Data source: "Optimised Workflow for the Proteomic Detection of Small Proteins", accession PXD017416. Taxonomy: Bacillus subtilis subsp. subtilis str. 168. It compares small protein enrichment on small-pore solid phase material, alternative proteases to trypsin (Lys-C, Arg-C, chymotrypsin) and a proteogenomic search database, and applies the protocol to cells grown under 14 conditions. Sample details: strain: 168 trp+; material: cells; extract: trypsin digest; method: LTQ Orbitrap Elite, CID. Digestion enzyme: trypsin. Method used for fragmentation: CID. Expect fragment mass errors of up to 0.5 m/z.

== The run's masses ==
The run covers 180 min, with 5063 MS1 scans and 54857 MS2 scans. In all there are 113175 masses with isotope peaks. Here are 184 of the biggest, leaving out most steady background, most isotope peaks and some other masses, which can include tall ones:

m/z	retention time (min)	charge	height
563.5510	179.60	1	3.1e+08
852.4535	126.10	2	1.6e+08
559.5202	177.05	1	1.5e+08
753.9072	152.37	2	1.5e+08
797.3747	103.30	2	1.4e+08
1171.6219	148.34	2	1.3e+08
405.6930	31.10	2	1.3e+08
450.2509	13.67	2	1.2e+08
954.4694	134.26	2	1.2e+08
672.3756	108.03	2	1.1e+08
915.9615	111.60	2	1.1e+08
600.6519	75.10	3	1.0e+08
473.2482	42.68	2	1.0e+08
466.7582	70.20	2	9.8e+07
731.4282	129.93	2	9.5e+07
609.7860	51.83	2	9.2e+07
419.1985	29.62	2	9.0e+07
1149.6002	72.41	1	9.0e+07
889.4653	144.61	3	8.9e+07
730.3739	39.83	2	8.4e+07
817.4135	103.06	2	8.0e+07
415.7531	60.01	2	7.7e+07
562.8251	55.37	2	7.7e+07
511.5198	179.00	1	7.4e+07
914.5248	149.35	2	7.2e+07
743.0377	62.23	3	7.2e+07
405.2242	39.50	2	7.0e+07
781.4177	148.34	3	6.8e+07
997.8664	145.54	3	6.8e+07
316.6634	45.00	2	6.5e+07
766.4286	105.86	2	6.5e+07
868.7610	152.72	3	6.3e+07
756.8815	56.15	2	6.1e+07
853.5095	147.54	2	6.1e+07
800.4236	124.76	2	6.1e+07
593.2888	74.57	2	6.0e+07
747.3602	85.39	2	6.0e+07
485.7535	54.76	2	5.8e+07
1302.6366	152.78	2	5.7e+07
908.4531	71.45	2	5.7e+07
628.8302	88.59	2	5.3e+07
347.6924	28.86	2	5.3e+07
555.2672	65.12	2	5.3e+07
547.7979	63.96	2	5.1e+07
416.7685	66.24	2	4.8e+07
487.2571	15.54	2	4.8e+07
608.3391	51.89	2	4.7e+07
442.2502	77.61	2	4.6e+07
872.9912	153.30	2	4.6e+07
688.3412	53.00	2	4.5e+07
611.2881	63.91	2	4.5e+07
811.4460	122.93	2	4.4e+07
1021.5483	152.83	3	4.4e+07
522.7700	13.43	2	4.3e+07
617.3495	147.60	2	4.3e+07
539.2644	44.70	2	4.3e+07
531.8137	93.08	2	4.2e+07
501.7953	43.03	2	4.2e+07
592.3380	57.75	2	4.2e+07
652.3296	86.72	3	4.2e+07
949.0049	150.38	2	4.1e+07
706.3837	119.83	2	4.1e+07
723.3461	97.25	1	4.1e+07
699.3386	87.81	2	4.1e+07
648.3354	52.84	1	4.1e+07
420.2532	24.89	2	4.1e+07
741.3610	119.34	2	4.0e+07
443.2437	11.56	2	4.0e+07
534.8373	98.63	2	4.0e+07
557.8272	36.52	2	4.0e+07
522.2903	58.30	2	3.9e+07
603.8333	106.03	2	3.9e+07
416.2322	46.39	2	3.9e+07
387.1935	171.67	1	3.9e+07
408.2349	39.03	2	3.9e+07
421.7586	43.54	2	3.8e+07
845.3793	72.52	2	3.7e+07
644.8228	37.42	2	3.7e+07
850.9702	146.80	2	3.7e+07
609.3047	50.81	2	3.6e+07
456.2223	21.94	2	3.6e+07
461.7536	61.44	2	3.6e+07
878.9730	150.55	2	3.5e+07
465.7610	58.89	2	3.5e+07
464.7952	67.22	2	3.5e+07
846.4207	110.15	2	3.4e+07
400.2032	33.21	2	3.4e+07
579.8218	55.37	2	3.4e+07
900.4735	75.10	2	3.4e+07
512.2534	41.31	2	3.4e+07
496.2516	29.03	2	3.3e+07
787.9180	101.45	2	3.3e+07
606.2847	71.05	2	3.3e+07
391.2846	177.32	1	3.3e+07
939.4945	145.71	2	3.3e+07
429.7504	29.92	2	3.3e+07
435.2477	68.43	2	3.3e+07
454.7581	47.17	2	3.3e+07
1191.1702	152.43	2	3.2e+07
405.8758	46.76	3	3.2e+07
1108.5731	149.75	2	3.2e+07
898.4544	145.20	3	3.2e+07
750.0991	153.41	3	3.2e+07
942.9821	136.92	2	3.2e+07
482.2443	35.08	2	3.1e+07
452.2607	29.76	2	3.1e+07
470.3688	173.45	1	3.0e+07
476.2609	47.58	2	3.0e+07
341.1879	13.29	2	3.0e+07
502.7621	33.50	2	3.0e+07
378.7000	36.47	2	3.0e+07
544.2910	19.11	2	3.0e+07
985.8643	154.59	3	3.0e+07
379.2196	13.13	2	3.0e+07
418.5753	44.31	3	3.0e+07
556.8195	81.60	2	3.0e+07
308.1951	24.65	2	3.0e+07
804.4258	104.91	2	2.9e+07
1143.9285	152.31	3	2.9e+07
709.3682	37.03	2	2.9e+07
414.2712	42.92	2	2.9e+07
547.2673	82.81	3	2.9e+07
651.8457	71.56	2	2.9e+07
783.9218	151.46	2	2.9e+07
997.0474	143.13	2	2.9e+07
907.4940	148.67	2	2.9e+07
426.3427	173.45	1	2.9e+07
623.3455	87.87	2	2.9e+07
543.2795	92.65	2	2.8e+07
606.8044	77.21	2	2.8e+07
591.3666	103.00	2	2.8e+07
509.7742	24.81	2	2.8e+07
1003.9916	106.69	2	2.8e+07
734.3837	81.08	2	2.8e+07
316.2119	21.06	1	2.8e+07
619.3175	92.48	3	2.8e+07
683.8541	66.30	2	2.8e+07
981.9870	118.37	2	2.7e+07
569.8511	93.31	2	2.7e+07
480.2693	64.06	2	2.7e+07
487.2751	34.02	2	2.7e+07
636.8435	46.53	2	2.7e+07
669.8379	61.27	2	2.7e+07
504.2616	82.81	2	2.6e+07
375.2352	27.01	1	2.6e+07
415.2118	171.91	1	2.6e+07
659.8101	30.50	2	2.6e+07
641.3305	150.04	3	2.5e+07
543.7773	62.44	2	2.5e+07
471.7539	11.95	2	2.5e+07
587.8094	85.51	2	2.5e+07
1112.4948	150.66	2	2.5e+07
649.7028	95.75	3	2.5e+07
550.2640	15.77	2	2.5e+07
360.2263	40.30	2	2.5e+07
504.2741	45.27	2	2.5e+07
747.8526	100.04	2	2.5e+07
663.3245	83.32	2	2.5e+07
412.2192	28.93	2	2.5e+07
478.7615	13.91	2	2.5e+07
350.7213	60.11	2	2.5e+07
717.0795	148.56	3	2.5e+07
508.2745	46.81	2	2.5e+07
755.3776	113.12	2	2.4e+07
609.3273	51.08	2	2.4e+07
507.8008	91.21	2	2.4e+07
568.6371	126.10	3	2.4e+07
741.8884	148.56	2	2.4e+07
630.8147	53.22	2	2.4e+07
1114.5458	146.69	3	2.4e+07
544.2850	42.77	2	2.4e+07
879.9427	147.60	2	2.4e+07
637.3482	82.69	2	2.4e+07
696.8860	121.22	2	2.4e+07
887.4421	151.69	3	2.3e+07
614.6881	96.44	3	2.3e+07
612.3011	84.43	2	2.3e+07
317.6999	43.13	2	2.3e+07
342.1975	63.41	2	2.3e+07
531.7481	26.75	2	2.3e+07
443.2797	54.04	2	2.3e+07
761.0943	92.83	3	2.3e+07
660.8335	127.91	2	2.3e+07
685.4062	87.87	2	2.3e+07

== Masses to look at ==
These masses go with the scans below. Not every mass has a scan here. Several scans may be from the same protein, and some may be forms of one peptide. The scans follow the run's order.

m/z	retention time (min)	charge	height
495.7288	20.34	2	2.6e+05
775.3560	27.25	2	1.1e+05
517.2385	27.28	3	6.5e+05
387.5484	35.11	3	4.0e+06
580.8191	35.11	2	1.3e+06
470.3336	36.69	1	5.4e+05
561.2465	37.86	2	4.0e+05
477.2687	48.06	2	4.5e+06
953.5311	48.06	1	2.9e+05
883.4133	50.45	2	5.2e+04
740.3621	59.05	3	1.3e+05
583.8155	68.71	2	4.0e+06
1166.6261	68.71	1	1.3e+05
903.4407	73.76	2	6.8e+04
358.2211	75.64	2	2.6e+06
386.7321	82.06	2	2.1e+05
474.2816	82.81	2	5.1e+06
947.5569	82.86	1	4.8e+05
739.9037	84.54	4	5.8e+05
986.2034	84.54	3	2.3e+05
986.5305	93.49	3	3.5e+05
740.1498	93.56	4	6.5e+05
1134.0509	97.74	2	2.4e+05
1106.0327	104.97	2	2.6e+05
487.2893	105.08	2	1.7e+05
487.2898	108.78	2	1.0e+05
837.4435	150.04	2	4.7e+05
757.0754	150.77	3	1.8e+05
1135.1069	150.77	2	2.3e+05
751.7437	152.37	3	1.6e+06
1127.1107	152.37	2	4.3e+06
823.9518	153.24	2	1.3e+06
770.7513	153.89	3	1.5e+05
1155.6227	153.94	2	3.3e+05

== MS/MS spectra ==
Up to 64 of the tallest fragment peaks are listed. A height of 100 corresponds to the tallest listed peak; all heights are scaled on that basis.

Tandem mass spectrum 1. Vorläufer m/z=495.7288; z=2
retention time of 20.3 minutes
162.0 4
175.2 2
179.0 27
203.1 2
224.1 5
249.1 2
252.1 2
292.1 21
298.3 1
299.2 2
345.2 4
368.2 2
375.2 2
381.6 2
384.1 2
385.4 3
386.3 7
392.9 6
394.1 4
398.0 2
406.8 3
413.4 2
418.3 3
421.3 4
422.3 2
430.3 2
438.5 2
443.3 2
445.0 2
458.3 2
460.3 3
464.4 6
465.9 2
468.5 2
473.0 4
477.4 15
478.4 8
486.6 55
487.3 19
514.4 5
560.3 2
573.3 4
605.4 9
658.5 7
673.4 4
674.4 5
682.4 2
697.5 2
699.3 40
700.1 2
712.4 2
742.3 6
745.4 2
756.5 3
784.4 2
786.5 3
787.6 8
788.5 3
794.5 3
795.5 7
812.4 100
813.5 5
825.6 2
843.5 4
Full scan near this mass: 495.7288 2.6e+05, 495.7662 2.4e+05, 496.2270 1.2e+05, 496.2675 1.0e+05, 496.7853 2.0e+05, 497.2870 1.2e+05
Match: FTHQGQIC(+57.02) (99%)
From: Benzaldehyde dehydrogenase YfmT (yfmT, O06478)
Peak identities: 179.0 y(1) | 249.1 b(2) | 292.1 y(2) | 368.2 b(3)-H2O | 386.3 b(3) | 460.3 y(4)-NH3 | 477.4 y(4) | 486.6 p-H2O++ | 514.4 b(4) | 605.4 y(5) | 699.3 b(6) | 742.3 y(6) | 794.5 b(7)-H2O | 795.5 b(7)-NH3 | 812.4 b(7) | 813.5 b(7) 13C | 843.5 y(7)

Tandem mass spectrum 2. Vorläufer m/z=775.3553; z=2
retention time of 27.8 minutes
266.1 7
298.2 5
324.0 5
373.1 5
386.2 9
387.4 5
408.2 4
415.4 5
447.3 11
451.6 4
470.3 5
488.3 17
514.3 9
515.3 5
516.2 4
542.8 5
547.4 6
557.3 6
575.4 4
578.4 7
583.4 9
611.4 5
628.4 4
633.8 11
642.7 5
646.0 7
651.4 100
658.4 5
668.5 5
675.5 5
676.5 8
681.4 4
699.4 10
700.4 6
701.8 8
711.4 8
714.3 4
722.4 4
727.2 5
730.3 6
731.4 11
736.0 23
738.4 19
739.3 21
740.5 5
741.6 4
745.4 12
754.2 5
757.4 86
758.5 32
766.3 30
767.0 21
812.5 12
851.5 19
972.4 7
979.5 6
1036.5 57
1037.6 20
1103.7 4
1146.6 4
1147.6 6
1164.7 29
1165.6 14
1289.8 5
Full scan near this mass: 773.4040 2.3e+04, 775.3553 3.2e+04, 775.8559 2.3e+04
Compared with scan 1, this peptide measures about 559.25 Da heavier. The peaks in common include that scan's b(3), b(4), b(6) and b(7). Shifted by that mass: scan 1's y(1) to 738.4 (y(6) here), y(2) to 851.5 (y(7) here), y(4) to 1036.5 (y(9) here), y(5) to 1164.7 (y(10) here).
Match: FTHQGQIC(+57.02)MSANR (99%)
From: Benzaldehyde dehydrogenase YfmT (yfmT, O06478)
Peak identities: 386.2 b(3) | 447.3 y(4) | 514.3 b(4) | 578.4 y(5) | 651.4 y(11)++ | 681.4 b(6)-H2O | 699.4 b(6) | 700.4 b(6) 13C | 701.8 y(12)++ | 738.4 y(6) | 766.3 p-H2O++ | 812.5 b(7) | 851.5 y(7) | 972.4 b(8) | 979.5 y(8) | 1036.5 y(9) | 1037.6 y(9) 13C | 1146.6 y(10)-H2O | 1147.6 y(10)-NH3 | 1164.7 y(10) | 1165.6 y(10) 13C

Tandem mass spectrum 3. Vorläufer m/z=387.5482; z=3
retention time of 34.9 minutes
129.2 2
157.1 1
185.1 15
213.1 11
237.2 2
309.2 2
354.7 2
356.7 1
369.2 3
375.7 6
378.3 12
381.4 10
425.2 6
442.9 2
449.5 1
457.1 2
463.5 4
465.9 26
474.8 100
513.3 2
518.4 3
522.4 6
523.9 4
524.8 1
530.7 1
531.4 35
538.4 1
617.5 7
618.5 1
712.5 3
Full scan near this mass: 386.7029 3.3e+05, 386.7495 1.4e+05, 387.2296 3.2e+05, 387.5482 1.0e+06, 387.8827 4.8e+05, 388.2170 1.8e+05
Match: VLVHSSIYDK (99%)
From: Benzaldehyde dehydrogenase YfmT (yfmT, O06478)
Peak identities: 185.1 a(2) | 213.1 b(2) | 354.7 y(9)+++ | 381.4 p-H2O+++ | 465.9 y(8)-H2O++ | 474.8 y(8)++ | 518.4 b(5)-H2O | 522.4 y(9)-H2O++ | 531.4 y(9)++ | 712.5 y(6)

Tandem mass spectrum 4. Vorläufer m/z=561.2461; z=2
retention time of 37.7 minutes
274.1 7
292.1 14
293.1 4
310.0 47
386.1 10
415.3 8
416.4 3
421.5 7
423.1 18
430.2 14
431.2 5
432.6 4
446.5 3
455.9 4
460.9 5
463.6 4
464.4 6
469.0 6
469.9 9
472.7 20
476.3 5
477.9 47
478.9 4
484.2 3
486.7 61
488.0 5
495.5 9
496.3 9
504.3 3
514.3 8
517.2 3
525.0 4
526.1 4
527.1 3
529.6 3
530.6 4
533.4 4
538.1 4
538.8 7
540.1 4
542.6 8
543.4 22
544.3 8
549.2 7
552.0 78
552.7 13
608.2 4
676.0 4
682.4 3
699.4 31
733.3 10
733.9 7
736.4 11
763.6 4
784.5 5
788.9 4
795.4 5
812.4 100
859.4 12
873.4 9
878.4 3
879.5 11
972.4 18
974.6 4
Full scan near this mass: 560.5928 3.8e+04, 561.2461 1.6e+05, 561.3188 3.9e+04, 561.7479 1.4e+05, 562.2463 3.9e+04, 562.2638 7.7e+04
Relative to scan 1, the neutral mass is about 131.03 Da heavier. Recurring here: scan 1's b(3), b(4), b(6) and b(7). Moved by the same mass: that scan's y(1) to 310.0 (y(2) here), y(2) to 423.1 (y(3) here), y(4) to 608.2 (y(5) here), y(5) to 736.4 (y(6) here), y(6) to 873.4 (y(7) here).
Match: FTHQGQIC(+57.02)M (99%)
From: Benzaldehyde dehydrogenase YfmT (yfmT, O06478)
Peak identities: 292.1 y(2)-H2O | 310.0 y(2) | 386.1 b(3) | 423.1 y(3) | 486.7 b(8)++ | 514.3 b(4) | 552.0 p-H2O++ | 608.2 y(5) | 699.4 b(6) | 736.4 y(6) | 795.4 b(7)-NH3 | 812.4 b(7) | 873.4 y(7) | 972.4 b(8)

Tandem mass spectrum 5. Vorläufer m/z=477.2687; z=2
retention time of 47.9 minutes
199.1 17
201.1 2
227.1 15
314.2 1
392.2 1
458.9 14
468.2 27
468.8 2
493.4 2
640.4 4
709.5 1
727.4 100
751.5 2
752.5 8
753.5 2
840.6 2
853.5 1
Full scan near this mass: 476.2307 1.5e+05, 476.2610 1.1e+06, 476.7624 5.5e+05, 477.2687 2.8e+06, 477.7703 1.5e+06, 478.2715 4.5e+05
Match: IISFTGSTK (99%)
From: Benzaldehyde dehydrogenase YfmT (yfmT, O06478)
Peak identities: 199.1 a(2) | 227.1 b(2) | 314.2 b(3) | 468.2 p-H2O++ | 493.4 y(5) | 640.4 y(6) | 727.4 y(7) | 840.6 y(8)

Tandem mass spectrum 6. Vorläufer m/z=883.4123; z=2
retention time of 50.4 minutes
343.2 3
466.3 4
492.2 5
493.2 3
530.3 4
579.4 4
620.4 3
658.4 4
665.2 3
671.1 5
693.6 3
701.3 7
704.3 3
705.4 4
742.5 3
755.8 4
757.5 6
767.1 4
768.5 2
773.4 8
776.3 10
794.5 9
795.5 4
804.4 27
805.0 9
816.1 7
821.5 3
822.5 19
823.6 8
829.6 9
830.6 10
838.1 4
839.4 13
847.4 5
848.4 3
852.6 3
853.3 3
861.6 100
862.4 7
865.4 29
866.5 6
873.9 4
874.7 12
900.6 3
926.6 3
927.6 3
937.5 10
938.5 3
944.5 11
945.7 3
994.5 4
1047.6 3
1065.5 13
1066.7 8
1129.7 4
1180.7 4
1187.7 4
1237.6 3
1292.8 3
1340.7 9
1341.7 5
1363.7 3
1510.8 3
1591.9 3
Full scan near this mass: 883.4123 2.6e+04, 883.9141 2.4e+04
Match: (+57.02)-TPGIC(+57.02)DKDGGELYQR (70%)
From: Adenylate kinase (adk, P16304), if the peptide is right
Peak identities: 466.3 y(3) | 579.4 y(4) | 701.3 b(6) | 804.4 y(14)++ | 822.5 y(7) | 823.6 y(7) 13C | 829.6 b(7) | 874.7 p-H2O++ | 927.6 b(8)-NH3 | 937.5 y(8) | 938.5 y(8) 13C | 944.5 b(8) | 1047.6 y(9)-H2O | 1065.5 y(9) | 1066.7 y(9) 13C | 1180.7 y(10) | 1187.7 b(11) | 1340.7 y(11) | 1341.7 y(11) 13C | 1510.8 y(13)

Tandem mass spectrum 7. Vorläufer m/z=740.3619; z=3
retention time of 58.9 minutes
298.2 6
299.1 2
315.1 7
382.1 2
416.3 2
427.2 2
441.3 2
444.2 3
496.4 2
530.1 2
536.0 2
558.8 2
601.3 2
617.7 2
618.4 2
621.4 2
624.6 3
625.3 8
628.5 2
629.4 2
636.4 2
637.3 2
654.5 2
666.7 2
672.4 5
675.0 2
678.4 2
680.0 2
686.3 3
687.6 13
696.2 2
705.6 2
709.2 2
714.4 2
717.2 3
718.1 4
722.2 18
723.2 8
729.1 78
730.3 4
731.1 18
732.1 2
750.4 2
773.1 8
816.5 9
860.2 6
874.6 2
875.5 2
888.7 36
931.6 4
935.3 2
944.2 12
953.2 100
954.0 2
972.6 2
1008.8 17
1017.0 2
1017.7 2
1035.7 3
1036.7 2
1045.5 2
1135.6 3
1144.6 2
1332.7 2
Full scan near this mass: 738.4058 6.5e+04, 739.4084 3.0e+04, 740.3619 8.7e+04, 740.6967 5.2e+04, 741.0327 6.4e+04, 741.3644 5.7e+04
Match: WQEGSSPNVLENKNPYTQK (99%)
From: Benzaldehyde dehydrogenase YfmT (yfmT, O06478)
Peak identities: 298.2 b(2)-NH3 | 315.1 b(2) | 444.2 b(3) | 750.4 y(6) | 773.1 y(13)++ | 816.5 y(14)++ | 860.2 y(15)++ | 888.7 y(16)++ | 944.2 y(17)-H2O++ | 953.2 y(17)++

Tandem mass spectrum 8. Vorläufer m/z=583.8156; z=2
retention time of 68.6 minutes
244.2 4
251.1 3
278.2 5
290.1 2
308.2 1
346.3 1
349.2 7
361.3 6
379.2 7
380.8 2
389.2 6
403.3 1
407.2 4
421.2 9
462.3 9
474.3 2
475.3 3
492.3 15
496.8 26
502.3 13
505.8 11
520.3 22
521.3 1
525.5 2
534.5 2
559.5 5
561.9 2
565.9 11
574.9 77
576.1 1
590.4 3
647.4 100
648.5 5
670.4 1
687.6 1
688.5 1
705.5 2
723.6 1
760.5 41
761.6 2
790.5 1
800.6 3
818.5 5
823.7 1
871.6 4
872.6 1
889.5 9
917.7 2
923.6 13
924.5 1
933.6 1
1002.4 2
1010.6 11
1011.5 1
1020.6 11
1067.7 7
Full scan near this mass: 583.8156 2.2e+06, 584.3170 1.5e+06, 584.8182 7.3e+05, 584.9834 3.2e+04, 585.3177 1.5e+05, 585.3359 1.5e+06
Match: VGSYIGQLAMK (99%)
From: Benzaldehyde dehydrogenase YfmT (yfmT, O06478)
Peak identities: 244.2 b(3) | 278.2 y(2) | 349.2 y(3) | 379.2 a(4) | 380.8 y(7)++ | 389.2 b(4)-H2O | 407.2 b(4) | 462.3 y(4) | 492.3 a(5) | 496.8 y(9)-H2O++ | 502.3 b(5)-H2O | 505.8 y(9)++ | 520.3 b(5) | 521.3 b(5) 13C | 525.5 y(10)-H2O++ | 574.9 p-H2O++ | 590.4 y(5) | 647.4 y(6) | 648.5 y(6) 13C | 705.5 b(7) | 760.5 y(7) | 761.6 y(7) 13C | 800.6 b(8)-H2O | 818.5 b(8) | 871.6 b(9)-H2O | 889.5 b(9) | 923.6 y(8) | 924.5 y(8) 13C | 1002.4 b(10)-H2O | 1010.6 y(9) | 1011.5 y(9) 13C | 1020.6 b(10)

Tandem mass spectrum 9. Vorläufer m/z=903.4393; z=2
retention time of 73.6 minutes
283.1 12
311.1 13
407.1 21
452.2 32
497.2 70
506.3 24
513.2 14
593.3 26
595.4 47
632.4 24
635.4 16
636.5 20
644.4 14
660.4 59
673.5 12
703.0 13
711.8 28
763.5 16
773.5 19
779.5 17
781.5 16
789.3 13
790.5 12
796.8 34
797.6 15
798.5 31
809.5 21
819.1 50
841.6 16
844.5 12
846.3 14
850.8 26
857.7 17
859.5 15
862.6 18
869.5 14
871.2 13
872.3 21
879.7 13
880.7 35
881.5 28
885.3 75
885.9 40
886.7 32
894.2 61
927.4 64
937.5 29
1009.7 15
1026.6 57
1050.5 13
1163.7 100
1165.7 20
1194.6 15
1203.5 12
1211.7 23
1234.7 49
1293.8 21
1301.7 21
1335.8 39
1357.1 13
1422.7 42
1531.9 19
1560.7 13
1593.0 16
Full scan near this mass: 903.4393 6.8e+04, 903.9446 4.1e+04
Match: NVNGQQDIQDVYADVK (99%)
From: Adenylate kinase (adk, P16304)
Peak identities: 311.1 b(3)-NH3 | 513.2 b(5) | 595.4 y(5) | 796.8 y(14)++ | 809.5 y(7) | 869.5 b(8) | 894.2 p-H2O++ | 937.5 y(8) | 1050.5 y(9) | 1165.7 y(10) | 1194.6 b(11)-NH3 | 1211.7 b(11) | 1293.8 y(11) | 1560.7 b(14) | 1593.0 y(14)

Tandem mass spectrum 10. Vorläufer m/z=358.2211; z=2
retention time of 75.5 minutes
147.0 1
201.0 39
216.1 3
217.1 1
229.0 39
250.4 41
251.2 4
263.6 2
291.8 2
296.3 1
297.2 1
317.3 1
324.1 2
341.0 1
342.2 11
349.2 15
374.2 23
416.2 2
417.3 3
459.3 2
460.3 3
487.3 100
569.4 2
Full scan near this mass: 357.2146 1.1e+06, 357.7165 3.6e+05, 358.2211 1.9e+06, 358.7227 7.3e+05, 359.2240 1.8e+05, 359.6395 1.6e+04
Match: DLLGGLK (65%); or DLIGGIK (30%)
The sequence fits with Ile and with Leu.
From: Adenylate kinase (adk, P16304) (or a close relative)
Peak identities (top candidate): 201.0 a(2) | 229.0 b(2) | 324.1 b(3)-H2O | 342.2 b(3) | 349.2 p-H2O++ | 374.2 y(4) | 487.3 y(5)

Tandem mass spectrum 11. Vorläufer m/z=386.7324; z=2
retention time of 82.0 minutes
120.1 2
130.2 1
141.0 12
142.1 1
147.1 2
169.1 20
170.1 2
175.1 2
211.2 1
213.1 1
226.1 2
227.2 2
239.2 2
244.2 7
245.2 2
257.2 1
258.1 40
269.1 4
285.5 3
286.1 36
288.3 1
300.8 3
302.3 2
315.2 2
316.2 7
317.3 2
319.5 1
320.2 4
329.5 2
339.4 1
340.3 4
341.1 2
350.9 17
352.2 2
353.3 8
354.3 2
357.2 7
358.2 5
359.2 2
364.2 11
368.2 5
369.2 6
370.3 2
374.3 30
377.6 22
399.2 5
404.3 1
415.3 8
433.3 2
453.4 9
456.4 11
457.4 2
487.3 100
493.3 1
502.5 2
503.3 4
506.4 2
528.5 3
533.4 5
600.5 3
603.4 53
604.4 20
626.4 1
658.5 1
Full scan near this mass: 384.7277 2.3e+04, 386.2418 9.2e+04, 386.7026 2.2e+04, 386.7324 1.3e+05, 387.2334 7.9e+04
Match: (+57.02)-DLLGGLK (60%); or (+57.02)-DLIGGIK (25%)
The sequence fits with Ile and with Leu.
From: Adenylate kinase (adk, P16304) (or a close relative)
Peak identities (top candidate): 244.2 y(5)++ | 258.1 a(2) | 286.1 b(2) | 300.8 y(6)++ | 357.2 y(4)-NH3 | 374.3 y(4) | 377.6 p-H2O++ | 399.2 b(3) | 487.3 y(5) | 600.5 y(6)

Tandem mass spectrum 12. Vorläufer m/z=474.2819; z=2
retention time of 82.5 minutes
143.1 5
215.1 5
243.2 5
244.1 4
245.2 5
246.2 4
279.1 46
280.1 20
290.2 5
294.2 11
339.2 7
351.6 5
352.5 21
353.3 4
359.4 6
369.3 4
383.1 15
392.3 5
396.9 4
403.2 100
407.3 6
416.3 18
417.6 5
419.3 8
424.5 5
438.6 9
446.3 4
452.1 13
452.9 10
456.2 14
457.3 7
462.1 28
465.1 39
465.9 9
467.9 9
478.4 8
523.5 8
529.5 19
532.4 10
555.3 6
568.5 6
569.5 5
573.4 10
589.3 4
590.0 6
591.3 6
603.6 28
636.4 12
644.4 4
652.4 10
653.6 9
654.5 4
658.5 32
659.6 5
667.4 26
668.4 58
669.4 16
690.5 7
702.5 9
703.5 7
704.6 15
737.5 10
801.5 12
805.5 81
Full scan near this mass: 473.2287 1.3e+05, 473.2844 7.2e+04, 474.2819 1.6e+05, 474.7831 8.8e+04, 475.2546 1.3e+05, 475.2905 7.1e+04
Match: AAFEIGLVK (99%)
From: Benzaldehyde dehydrogenase YfmT (yfmT, O06478)
Peak identities: 143.1 b(2) | 246.2 y(2) | 290.2 b(3) | 359.4 y(3) | 403.2 y(7)++ | 416.3 y(4) | 419.3 b(4) | 465.1 p-H2O++ | 529.5 y(5) | 532.4 b(5) | 589.3 b(6) | 658.5 y(6) | 659.6 y(6) 13C | 702.5 b(7) | 801.5 b(8) | 805.5 y(7)

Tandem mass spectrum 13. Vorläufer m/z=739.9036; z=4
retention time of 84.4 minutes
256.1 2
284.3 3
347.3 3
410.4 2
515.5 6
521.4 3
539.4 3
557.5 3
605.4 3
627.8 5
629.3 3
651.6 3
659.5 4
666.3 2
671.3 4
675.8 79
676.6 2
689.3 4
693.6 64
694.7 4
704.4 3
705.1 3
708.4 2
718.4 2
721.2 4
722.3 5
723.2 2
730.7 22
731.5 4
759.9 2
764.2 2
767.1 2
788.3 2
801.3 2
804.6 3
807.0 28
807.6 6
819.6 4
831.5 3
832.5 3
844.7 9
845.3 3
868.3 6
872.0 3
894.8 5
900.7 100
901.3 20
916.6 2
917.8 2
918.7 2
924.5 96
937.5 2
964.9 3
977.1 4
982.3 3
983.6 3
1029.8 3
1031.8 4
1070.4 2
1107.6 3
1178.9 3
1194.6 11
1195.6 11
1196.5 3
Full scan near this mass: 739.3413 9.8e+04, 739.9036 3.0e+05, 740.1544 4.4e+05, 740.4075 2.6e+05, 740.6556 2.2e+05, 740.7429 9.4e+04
Match: SVAPALGAGNGVVLKPHEETPIC(+57.02)GGTLIAK (98%)
From: Benzaldehyde dehydrogenase YfmT (yfmT, O06478)
Peak identities: 539.4 b(6) | 675.8 b(21)+++ | 807.0 y(24)+++ | 844.7 y(25)+++ | 900.7 y(27)+++ | 924.5 y(28)+++ | 1031.8 y(19)++

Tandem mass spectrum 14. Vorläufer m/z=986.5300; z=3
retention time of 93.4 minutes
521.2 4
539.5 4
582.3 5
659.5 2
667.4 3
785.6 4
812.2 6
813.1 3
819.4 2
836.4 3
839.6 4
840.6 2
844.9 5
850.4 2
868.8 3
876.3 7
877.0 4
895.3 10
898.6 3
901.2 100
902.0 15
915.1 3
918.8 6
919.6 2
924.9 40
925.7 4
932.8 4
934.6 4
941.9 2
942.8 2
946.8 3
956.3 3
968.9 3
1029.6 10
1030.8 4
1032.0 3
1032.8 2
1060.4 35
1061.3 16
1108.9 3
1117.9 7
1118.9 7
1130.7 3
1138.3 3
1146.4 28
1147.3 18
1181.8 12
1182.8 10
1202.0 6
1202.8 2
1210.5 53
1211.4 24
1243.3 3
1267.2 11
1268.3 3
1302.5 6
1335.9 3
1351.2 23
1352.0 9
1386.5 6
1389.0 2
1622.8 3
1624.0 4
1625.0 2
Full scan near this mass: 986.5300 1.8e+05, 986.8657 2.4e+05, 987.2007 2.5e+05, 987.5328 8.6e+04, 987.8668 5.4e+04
Match: SVAPALGAGN(+0.98)GVVLKPHEETPIC(+57.02)GGTLIAK (85%)
From: Benzaldehyde dehydrogenase YfmT (yfmT, O06478)
Peak identities: 521.2 b(6)-H2O | 539.5 b(6) | 667.4 b(8) | 785.6 b(17)++ | 819.4 y(8) | 839.6 b(10) | 840.6 b(10) 13C | 901.2 y(27)+++ | 924.9 y(28)+++ | 1029.6 y(10) | 1030.8 y(10) 13C | 1060.4 y(20)++ | 1130.7 y(11) | 1146.4 y(22)++ | 1181.8 y(23)++ | 1210.5 y(24)++ | 1335.9 b(15) | 1351.2 y(27)++ | 1386.5 y(28)++ | 1622.8 y(15)

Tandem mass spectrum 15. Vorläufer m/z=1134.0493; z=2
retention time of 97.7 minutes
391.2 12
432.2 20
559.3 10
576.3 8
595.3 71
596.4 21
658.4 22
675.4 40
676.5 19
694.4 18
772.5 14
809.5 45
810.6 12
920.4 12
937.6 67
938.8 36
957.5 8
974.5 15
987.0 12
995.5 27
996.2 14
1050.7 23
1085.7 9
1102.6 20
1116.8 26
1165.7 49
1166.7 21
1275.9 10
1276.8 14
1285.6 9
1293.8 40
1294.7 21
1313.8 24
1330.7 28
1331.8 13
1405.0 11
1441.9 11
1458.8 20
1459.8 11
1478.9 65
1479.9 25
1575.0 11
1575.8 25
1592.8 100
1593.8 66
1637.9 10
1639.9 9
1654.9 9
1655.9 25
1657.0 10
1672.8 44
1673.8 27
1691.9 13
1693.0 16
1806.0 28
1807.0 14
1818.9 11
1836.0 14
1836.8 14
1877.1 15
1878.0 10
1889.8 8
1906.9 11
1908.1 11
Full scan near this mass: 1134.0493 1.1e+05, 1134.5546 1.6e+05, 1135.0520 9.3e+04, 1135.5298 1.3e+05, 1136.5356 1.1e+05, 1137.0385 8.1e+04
Match: no peptide assigned

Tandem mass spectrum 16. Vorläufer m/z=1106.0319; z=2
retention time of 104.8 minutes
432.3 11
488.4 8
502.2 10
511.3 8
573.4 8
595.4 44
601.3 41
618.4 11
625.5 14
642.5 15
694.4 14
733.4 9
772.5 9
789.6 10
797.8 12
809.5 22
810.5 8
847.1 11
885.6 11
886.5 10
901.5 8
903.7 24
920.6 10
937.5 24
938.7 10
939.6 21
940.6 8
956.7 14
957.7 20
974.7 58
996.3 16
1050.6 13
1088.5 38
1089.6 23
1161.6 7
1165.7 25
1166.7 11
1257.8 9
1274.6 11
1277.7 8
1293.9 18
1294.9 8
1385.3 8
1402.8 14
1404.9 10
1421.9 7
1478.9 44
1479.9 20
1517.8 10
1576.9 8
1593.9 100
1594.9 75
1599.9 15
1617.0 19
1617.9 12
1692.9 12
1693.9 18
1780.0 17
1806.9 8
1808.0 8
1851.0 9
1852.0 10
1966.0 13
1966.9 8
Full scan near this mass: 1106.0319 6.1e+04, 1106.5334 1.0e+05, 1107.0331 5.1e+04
Against scan 9, this peptide measures about 405.19 Da heavier. The peaks in common include scan 9's y(5), y(7), y(8), y(9), y(10) and y(11). Moved by the same mass: that scan's b(8) to 1274.6 (b(12) here), b(11) to 1617.0 (b(15) here), b(14) to 1966.0 (b(18) here).
Match: GYLANVN(+0.98)GQQDIQDVYADVK (98%)
From: Adenylate kinase (adk, P16304)
Peak identities: 432.3 y(4) | 502.2 b(5)-NH3 | 595.4 y(5) | 601.3 b(6)-NH3 | 618.4 b(6) | 694.4 y(6) | 733.4 b(7) | 772.5 b(8)-H2O | 797.8 y(14)++ | 809.5 y(7) | 810.5 y(7) 13C | 847.1 y(15)++ | 901.5 b(9)-NH3 | 920.6 y(8)-NH3 | 937.5 y(8) | 938.7 y(8) 13C | 939.6 y(17)++ | 996.3 y(18)++ | 1050.6 y(9) | 1161.6 b(11) | 1165.7 y(10) | 1166.7 y(10) 13C | 1257.8 b(12)-NH3 | 1274.6 b(12) | 1293.9 y(11) | 1294.9 y(11) 13C | 1402.8 b(13) | 1404.9 y(12)-NH3 | 1421.9 y(12) | 1478.9 y(13) | 1479.9 y(13) 13C | 1517.8 b(14) | 1576.9 y(14)-NH3 | 1593.9 y(14) | 1594.9 y(14) 13C | 1599.9 b(15)-NH3 | 1617.0 b(15) | 1617.9 b(15) 13C | 1692.9 y(15) | 1780.0 b(16) | 1806.9 y(16) | 1808.0 y(16) 13C | 1851.0 b(17) | 1852.0 b(17) 13C | 1966.0 b(18) | 1966.9 b(18) 13C

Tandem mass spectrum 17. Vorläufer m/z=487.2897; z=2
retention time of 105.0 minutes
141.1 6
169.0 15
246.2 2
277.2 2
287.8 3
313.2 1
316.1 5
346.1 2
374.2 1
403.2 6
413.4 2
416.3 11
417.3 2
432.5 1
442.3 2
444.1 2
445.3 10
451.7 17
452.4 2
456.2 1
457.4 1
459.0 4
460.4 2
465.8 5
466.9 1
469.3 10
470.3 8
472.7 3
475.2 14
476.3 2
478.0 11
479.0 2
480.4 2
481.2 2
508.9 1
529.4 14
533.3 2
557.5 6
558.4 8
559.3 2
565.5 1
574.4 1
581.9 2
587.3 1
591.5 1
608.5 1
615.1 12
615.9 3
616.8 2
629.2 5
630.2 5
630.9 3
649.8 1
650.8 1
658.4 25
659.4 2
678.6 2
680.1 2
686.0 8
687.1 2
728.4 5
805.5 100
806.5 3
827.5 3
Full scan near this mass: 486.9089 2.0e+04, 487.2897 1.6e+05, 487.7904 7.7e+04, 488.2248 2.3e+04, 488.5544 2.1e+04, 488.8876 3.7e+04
Against scan 12, this peptide measures about 26.02 Da heavier. Recurring here: scan 12's y(4), y(5), y(6), y(7) and y(7)++. Shifted by that mass: scan 12's b(2) to 169.0, b(3) to 316.1, b(4) to 445.3, b(5) to 558.4, b(7) to 728.4.
Match: (+26.02)-AAFEIGLVK (80%)
From: Benzaldehyde dehydrogenase YfmT (yfmT, O06478), if the peptide is right
Peak identities: 141.1 a(2) | 169.0 b(2) | 316.1 b(3) | 403.2 y(7)++ | 416.3 y(4) | 445.3 b(4) | 529.4 y(5) | 558.4 b(5) | 559.3 b(5) 13C | 658.4 y(6) | 659.4 y(6) 13C | 728.4 b(7) | 805.5 y(7) | 806.5 y(7) 13C | 827.5 b(8)

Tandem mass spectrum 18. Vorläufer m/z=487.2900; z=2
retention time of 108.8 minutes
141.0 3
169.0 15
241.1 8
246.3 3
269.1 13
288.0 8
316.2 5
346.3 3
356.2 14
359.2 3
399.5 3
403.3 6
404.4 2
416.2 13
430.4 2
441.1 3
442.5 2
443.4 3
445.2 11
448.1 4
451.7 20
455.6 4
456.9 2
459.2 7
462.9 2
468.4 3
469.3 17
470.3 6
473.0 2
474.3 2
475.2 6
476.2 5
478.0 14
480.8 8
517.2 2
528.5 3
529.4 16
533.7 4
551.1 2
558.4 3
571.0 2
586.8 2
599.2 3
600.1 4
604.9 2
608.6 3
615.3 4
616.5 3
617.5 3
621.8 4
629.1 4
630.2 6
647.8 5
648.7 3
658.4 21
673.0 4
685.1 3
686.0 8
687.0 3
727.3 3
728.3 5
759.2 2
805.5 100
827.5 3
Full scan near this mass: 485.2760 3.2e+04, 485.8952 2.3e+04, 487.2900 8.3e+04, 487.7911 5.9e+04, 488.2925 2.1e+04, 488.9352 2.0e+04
Compared with scan 12, the neutral mass is about 26.02 Da heavier. The peaks in common include that scan's y(2), y(3), y(4), y(5), y(6) and y(7). Moved by the same mass: scan 12's b(2) to 169.0, b(3) to 316.2, b(4) to 445.2, b(5) to 558.4, b(6) to 615.3.
Match: (+26.02)-AAFEIGLVK (80%)
From: Benzaldehyde dehydrogenase YfmT (yfmT, O06478), if the peptide is right
Peak identities: 141.0 a(2) | 169.0 b(2) | 246.3 y(2) | 316.2 b(3) | 359.2 y(3) | 416.2 y(4) | 445.2 b(4) | 529.4 y(5) | 558.4 b(5) | 615.3 b(6) | 658.4 y(6) | 728.3 b(7) | 805.5 y(7) | 827.5 b(8)

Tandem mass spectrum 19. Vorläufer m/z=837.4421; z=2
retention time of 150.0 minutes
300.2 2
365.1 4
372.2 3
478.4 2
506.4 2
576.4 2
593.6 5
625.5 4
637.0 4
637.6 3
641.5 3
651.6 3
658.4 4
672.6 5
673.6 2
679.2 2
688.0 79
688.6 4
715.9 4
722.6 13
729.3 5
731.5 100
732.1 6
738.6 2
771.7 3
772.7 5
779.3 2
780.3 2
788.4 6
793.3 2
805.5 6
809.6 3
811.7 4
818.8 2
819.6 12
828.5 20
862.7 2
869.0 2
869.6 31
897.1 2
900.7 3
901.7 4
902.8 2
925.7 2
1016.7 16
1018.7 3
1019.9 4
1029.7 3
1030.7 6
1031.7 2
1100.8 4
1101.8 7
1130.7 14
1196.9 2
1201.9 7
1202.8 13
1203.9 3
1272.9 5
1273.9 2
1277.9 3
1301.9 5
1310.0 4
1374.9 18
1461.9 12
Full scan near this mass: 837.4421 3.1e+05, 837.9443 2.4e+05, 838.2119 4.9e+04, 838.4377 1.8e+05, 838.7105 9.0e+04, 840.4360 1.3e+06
Match: VISPFNFPFFLSMK (99%)
From: Benzaldehyde dehydrogenase YfmT (yfmT, O06478)
Peak identities: 300.2 b(3) | 478.4 y(4) | 625.5 y(5) | 641.5 b(6)-NH3 | 658.4 b(6) | 688.0 y(11)++ | 722.6 y(12)-H2O++ | 731.5 y(12)++ | 772.7 y(6) | 805.5 b(7) | 828.5 p-H2O++ | 869.6 y(7) | 1016.7 y(8) | 1031.7 b(9)-H2O | 1130.7 y(9) | 1196.9 b(10) | 1277.9 y(10) | 1310.0 b(11) | 1374.9 y(11) | 1461.9 y(12)

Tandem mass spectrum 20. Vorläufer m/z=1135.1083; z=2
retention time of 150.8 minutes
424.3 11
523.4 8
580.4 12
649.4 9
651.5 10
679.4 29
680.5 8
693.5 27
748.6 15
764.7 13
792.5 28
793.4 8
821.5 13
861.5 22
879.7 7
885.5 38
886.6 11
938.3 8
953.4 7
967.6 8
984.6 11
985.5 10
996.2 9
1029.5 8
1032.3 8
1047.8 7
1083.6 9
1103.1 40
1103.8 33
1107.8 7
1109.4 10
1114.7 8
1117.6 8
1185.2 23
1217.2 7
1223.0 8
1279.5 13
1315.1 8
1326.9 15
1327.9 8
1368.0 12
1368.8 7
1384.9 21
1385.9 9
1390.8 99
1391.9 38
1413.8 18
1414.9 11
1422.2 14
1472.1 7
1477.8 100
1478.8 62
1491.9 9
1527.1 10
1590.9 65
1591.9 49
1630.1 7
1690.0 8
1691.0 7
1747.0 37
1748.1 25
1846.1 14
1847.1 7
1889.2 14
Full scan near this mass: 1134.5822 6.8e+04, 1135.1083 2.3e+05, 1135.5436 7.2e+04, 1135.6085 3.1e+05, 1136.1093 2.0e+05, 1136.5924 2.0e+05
Match: VPAGVVGVISPFNFPFFLSM(+15.99)K (90%)
From: Benzaldehyde dehydrogenase YfmT (yfmT, O06478)
Peak identities: 424.3 b(5) | 523.4 b(6) | 580.4 b(7) | 651.5 a(8) | 679.4 b(8) | 680.5 b(8) 13C | 764.7 a(9) | 792.5 b(9) | 793.4 b(9) 13C | 861.5 b(10)-H2O | 879.7 b(10) | 885.5 y(7) | 886.6 y(7) 13C | 1384.9 b(14) | 1385.9 b(14) 13C | 1390.8 y(11) | 1391.9 y(11) 13C | 1477.8 y(12) | 1478.8 y(12) 13C | 1590.9 y(13) | 1591.9 y(13) 13C | 1690.0 y(14) | 1691.0 y(14) 13C | 1747.0 y(15) | 1748.1 y(15) 13C | 1846.1 y(16) | 1847.1 y(16) 13C | 1889.2 b(18)

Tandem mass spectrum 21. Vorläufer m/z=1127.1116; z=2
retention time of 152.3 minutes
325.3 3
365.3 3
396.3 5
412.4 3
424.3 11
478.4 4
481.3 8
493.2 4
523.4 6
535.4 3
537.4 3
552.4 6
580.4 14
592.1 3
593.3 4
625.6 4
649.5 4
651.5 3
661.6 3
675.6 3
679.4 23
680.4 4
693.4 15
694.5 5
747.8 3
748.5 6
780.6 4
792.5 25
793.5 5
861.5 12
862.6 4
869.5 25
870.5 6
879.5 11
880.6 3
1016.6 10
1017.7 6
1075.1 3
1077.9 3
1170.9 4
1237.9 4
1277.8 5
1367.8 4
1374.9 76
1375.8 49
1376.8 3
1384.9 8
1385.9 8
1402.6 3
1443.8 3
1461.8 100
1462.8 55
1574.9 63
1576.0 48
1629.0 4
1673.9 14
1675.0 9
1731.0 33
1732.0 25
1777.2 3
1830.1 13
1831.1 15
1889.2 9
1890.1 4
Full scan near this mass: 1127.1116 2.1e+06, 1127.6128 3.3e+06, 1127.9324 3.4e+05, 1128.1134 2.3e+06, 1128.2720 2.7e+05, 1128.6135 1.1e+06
Compared with scan 20, the neutral mass is about 15.99 Da lighter. Recurring here: scan 20's b(5), b(6), b(7), b(8), b(9), b(10), b(14) and b(18). Shifted by that mass: scan 20's y(7) to 869.5, y(11) to 1374.9, y(12) to 1461.8, y(13) to 1574.9, y(14) to 1673.9.
Match: VPAGVVGVISPFNFPFFLSMK (99%)
From: Benzaldehyde dehydrogenase YfmT (yfmT, O06478)
Peak identities: 325.3 b(4) | 365.3 y(3) | 396.3 a(5) | 424.3 b(5) | 478.4 y(4) | 523.4 b(6) | 552.4 a(7) | 580.4 b(7) | 625.6 y(5) | 651.5 a(8) | 661.6 b(8)-H2O | 679.4 b(8) | 680.4 b(8) 13C | 792.5 b(9) | 793.5 b(9) 13C | 861.5 b(10)-H2O | 869.5 y(7) | 870.5 y(7) 13C | 879.5 b(10) | 880.6 b(10) 13C | 1016.6 y(8) | 1017.7 y(8) 13C | 1077.9 y(20)++ | 1237.9 b(13) | 1277.8 y(10) | 1367.8 b(14)-NH3 | 1374.9 y(11) | 1375.8 y(11) 13C | 1384.9 b(14) | 1385.9 b(14) 13C | 1443.8 y(12)-H2O | 1461.8 y(12) | 1462.8 y(12) 13C | 1574.9 y(13) | 1576.0 y(13) 13C | 1629.0 b(16) | 1673.9 y(14) | 1675.0 y(14) 13C | 1731.0 y(15) | 1732.0 y(15) 13C | 1830.1 y(16) | 1831.1 y(16) 13C | 1889.2 b(18) | 1890.1 b(18) 13C

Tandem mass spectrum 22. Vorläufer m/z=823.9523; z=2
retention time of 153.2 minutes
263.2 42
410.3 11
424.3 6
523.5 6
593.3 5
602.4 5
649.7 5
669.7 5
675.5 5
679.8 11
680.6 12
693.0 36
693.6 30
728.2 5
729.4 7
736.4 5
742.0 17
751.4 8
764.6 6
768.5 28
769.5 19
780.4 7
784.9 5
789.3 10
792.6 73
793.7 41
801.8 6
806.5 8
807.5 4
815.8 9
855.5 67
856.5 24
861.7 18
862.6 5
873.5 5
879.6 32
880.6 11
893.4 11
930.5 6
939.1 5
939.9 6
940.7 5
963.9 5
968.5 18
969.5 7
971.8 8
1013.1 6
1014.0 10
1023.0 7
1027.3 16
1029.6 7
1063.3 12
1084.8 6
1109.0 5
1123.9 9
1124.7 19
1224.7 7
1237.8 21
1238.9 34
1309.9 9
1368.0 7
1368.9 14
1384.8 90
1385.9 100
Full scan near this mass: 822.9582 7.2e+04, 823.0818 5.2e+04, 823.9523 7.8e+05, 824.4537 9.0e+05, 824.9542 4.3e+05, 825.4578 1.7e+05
Compared with scan 21, the neutral mass is about 606.32 Da lighter. Recurring here: scan 21's b(5), b(6), b(9), b(10), b(13) and b(14). Shifted by that mass: scan 21's y(7) to 263.2 (y(2) here), y(8) to 410.3 (y(3) here), y(11) to 768.5 (y(6) here), y(12) to 855.5 (y(7) here), y(13) to 968.5 (y(8) here).
Match: VPAGVVGVISPFNFPF (99%)
From: Benzaldehyde dehydrogenase YfmT (yfmT, O06478)
Peak identities: 263.2 y(2) | 410.3 y(3) | 424.3 b(5) | 523.5 b(6) | 751.4 y(6)-NH3 | 764.6 a(9) | 768.5 y(6) | 792.6 b(9) | 793.7 b(9) 13C | 855.5 y(7) | 856.5 y(7) 13C | 861.7 b(10)-H2O | 879.6 b(10) | 880.6 b(10) 13C | 968.5 y(8) | 969.5 y(8) 13C | 1123.9 b(12) | 1124.7 y(10) | 1237.8 b(13) | 1384.8 b(14)

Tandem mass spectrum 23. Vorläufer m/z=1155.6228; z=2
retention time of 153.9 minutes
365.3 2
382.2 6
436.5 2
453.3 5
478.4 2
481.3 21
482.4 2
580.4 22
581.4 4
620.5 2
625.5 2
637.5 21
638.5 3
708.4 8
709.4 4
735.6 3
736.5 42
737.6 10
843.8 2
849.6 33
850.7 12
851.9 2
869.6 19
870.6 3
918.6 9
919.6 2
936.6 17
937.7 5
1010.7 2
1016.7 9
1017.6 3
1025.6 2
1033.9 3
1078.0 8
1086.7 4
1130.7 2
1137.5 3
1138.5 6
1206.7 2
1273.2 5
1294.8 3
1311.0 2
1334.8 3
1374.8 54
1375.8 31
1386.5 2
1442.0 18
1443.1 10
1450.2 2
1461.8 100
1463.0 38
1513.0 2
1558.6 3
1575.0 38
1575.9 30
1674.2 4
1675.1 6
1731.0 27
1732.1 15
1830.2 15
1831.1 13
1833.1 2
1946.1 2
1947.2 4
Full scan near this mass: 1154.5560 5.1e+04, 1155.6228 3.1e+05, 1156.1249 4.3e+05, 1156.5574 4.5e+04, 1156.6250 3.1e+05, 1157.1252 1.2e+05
Compared with scan 21, this peptide measures about 57.02 Da heavier. Recurring here: that scan's y(7), y(8), y(11), y(12), y(13), y(15), y(16) and y(20)++. Shifted by that mass: that scan's b(5) to 481.3, b(6) to 580.4, b(7) to 637.5, b(8) to 736.5, b(9) to 849.6.
Match: (+57.02)-VPAGVVGVISPFNFPFFLSMK (90%)
From: Benzaldehyde dehydrogenase YfmT (yfmT, O06478)
Peak identities: 365.3 y(3) | 453.3 a(5) | 478.4 y(4) | 481.3 b(5) | 482.4 b(5) 13C | 580.4 b(6) | 581.4 b(6) 13C | 620.5 b(7)-NH3 | 625.5 y(5) | 637.5 b(7) | 638.5 b(7) 13C | 708.4 a(8) | 736.5 b(8) | 737.6 b(8) 13C | 849.6 b(9) | 850.7 b(9) 13C | 869.6 y(7) | 870.6 y(7) 13C | 918.6 b(10)-H2O | 919.6 b(10)-H2O 13C | 936.6 b(10) | 937.7 b(10) 13C | 1016.7 y(8) | 1017.6 y(8) 13C | 1078.0 y(20)++ | 1130.7 y(9) | 1294.8 b(13) | 1374.8 y(11) | 1375.8 y(11) 13C | 1442.0 b(14) | 1443.1 b(14) 13C | 1461.8 y(12) | 1463.0 y(12) 13C | 1575.0 y(13) | 1575.9 y(13) 13C | 1731.0 y(15) | 1732.1 y(15) 13C | 1830.2 y(16) | 1831.1 y(16) 13C | 1833.1 b(17) | 1946.1 b(18)

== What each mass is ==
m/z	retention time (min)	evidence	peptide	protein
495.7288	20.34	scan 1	FTHQGQIC(+57.02)	yfmT
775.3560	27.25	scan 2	FTHQGQIC(+57.02)MSANR	yfmT
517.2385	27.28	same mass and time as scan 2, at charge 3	FTHQGQIC(+57.02)MSANR	yfmT
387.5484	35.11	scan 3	VLVHSSIYDK	yfmT
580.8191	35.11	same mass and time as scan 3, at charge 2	VLVHSSIYDK	yfmT
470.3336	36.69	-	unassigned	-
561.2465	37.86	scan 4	FTHQGQIC(+57.02)M	yfmT
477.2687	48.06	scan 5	IISFTGSTK	yfmT
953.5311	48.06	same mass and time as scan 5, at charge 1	IISFTGSTK	yfmT
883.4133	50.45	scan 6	(+57.02)-TPGIC(+57.02)DKDGGELYQR (uncertain)	adk, if the peptide is right
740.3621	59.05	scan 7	WQEGSSPNVLENKNPYTQK	yfmT
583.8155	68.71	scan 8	VGSYIGQLAMK	yfmT
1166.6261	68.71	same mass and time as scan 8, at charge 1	VGSYIGQLAMK	yfmT
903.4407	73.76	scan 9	NVNGQQDIQDVYADVK	adk
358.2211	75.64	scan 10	DLLGGLK (I or L uncertain)	adk (or a close relative)
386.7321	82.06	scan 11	(+57.02)-DLLGGLK (I or L uncertain)	adk (or a close relative)
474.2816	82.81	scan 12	AAFEIGLVK	yfmT
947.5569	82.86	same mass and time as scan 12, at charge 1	AAFEIGLVK	yfmT
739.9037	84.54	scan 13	SVAPALGAGNGVVLKPHEETPIC(+57.02)GGTLIAK	yfmT
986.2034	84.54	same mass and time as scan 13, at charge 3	SVAPALGAGNGVVLKPHEETPIC(+57.02)GGTLIAK	yfmT
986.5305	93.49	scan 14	SVAPALGAGN(+0.98)GVVLKPHEETPIC(+57.02)GGTLIAK	yfmT
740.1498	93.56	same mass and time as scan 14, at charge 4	SVAPALGAGN(+0.98)GVVLKPHEETPIC(+57.02)GGTLIAK	yfmT
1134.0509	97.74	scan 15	unassigned	-
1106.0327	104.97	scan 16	GYLANVN(+0.98)GQQDIQDVYADVK	adk
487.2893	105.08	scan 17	(+26.02)-AAFEIGLVK (uncertain)	yfmT, if the peptide is right
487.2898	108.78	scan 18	(+26.02)-AAFEIGLVK (uncertain)	yfmT, if the peptide is right
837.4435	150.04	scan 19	VISPFNFPFFLSMK	yfmT
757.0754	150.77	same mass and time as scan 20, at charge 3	VPAGVVGVISPFNFPFFLSM(+15.99)K	yfmT
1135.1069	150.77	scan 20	VPAGVVGVISPFNFPFFLSM(+15.99)K	yfmT
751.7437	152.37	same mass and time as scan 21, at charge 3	VPAGVVGVISPFNFPFFLSMK	yfmT
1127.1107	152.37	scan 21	VPAGVVGVISPFNFPFFLSMK	yfmT
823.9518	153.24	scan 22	VPAGVVGVISPFNFPF	yfmT
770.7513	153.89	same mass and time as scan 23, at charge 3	(+57.02)-VPAGVVGVISPFNFPFFLSMK	yfmT
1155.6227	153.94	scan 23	(+57.02)-VPAGVVGVISPFNFPFFLSMK	yfmT

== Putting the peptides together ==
- Scans 1, 2, 3, 4, 5, 7, 8, 12, 13, 14, 19, 20, 21, 22 and 23: 12 peptides of Benzaldehyde dehydrogenase YfmT (yfmT, O06478). These scans cover residues 16-34, 102-110, 142-192, 226-245 and 280-302 of its 485 residues. Scans 17 and 18 may belong here too.
- Scans 9, 10, 11 and 16: 3 peptides of Adenylate kinase (adk, P16304). These scans cover residues 190-216 of its 217 residues. 1 of the peptides could also come from a close relative. Scan 6 may belong here too.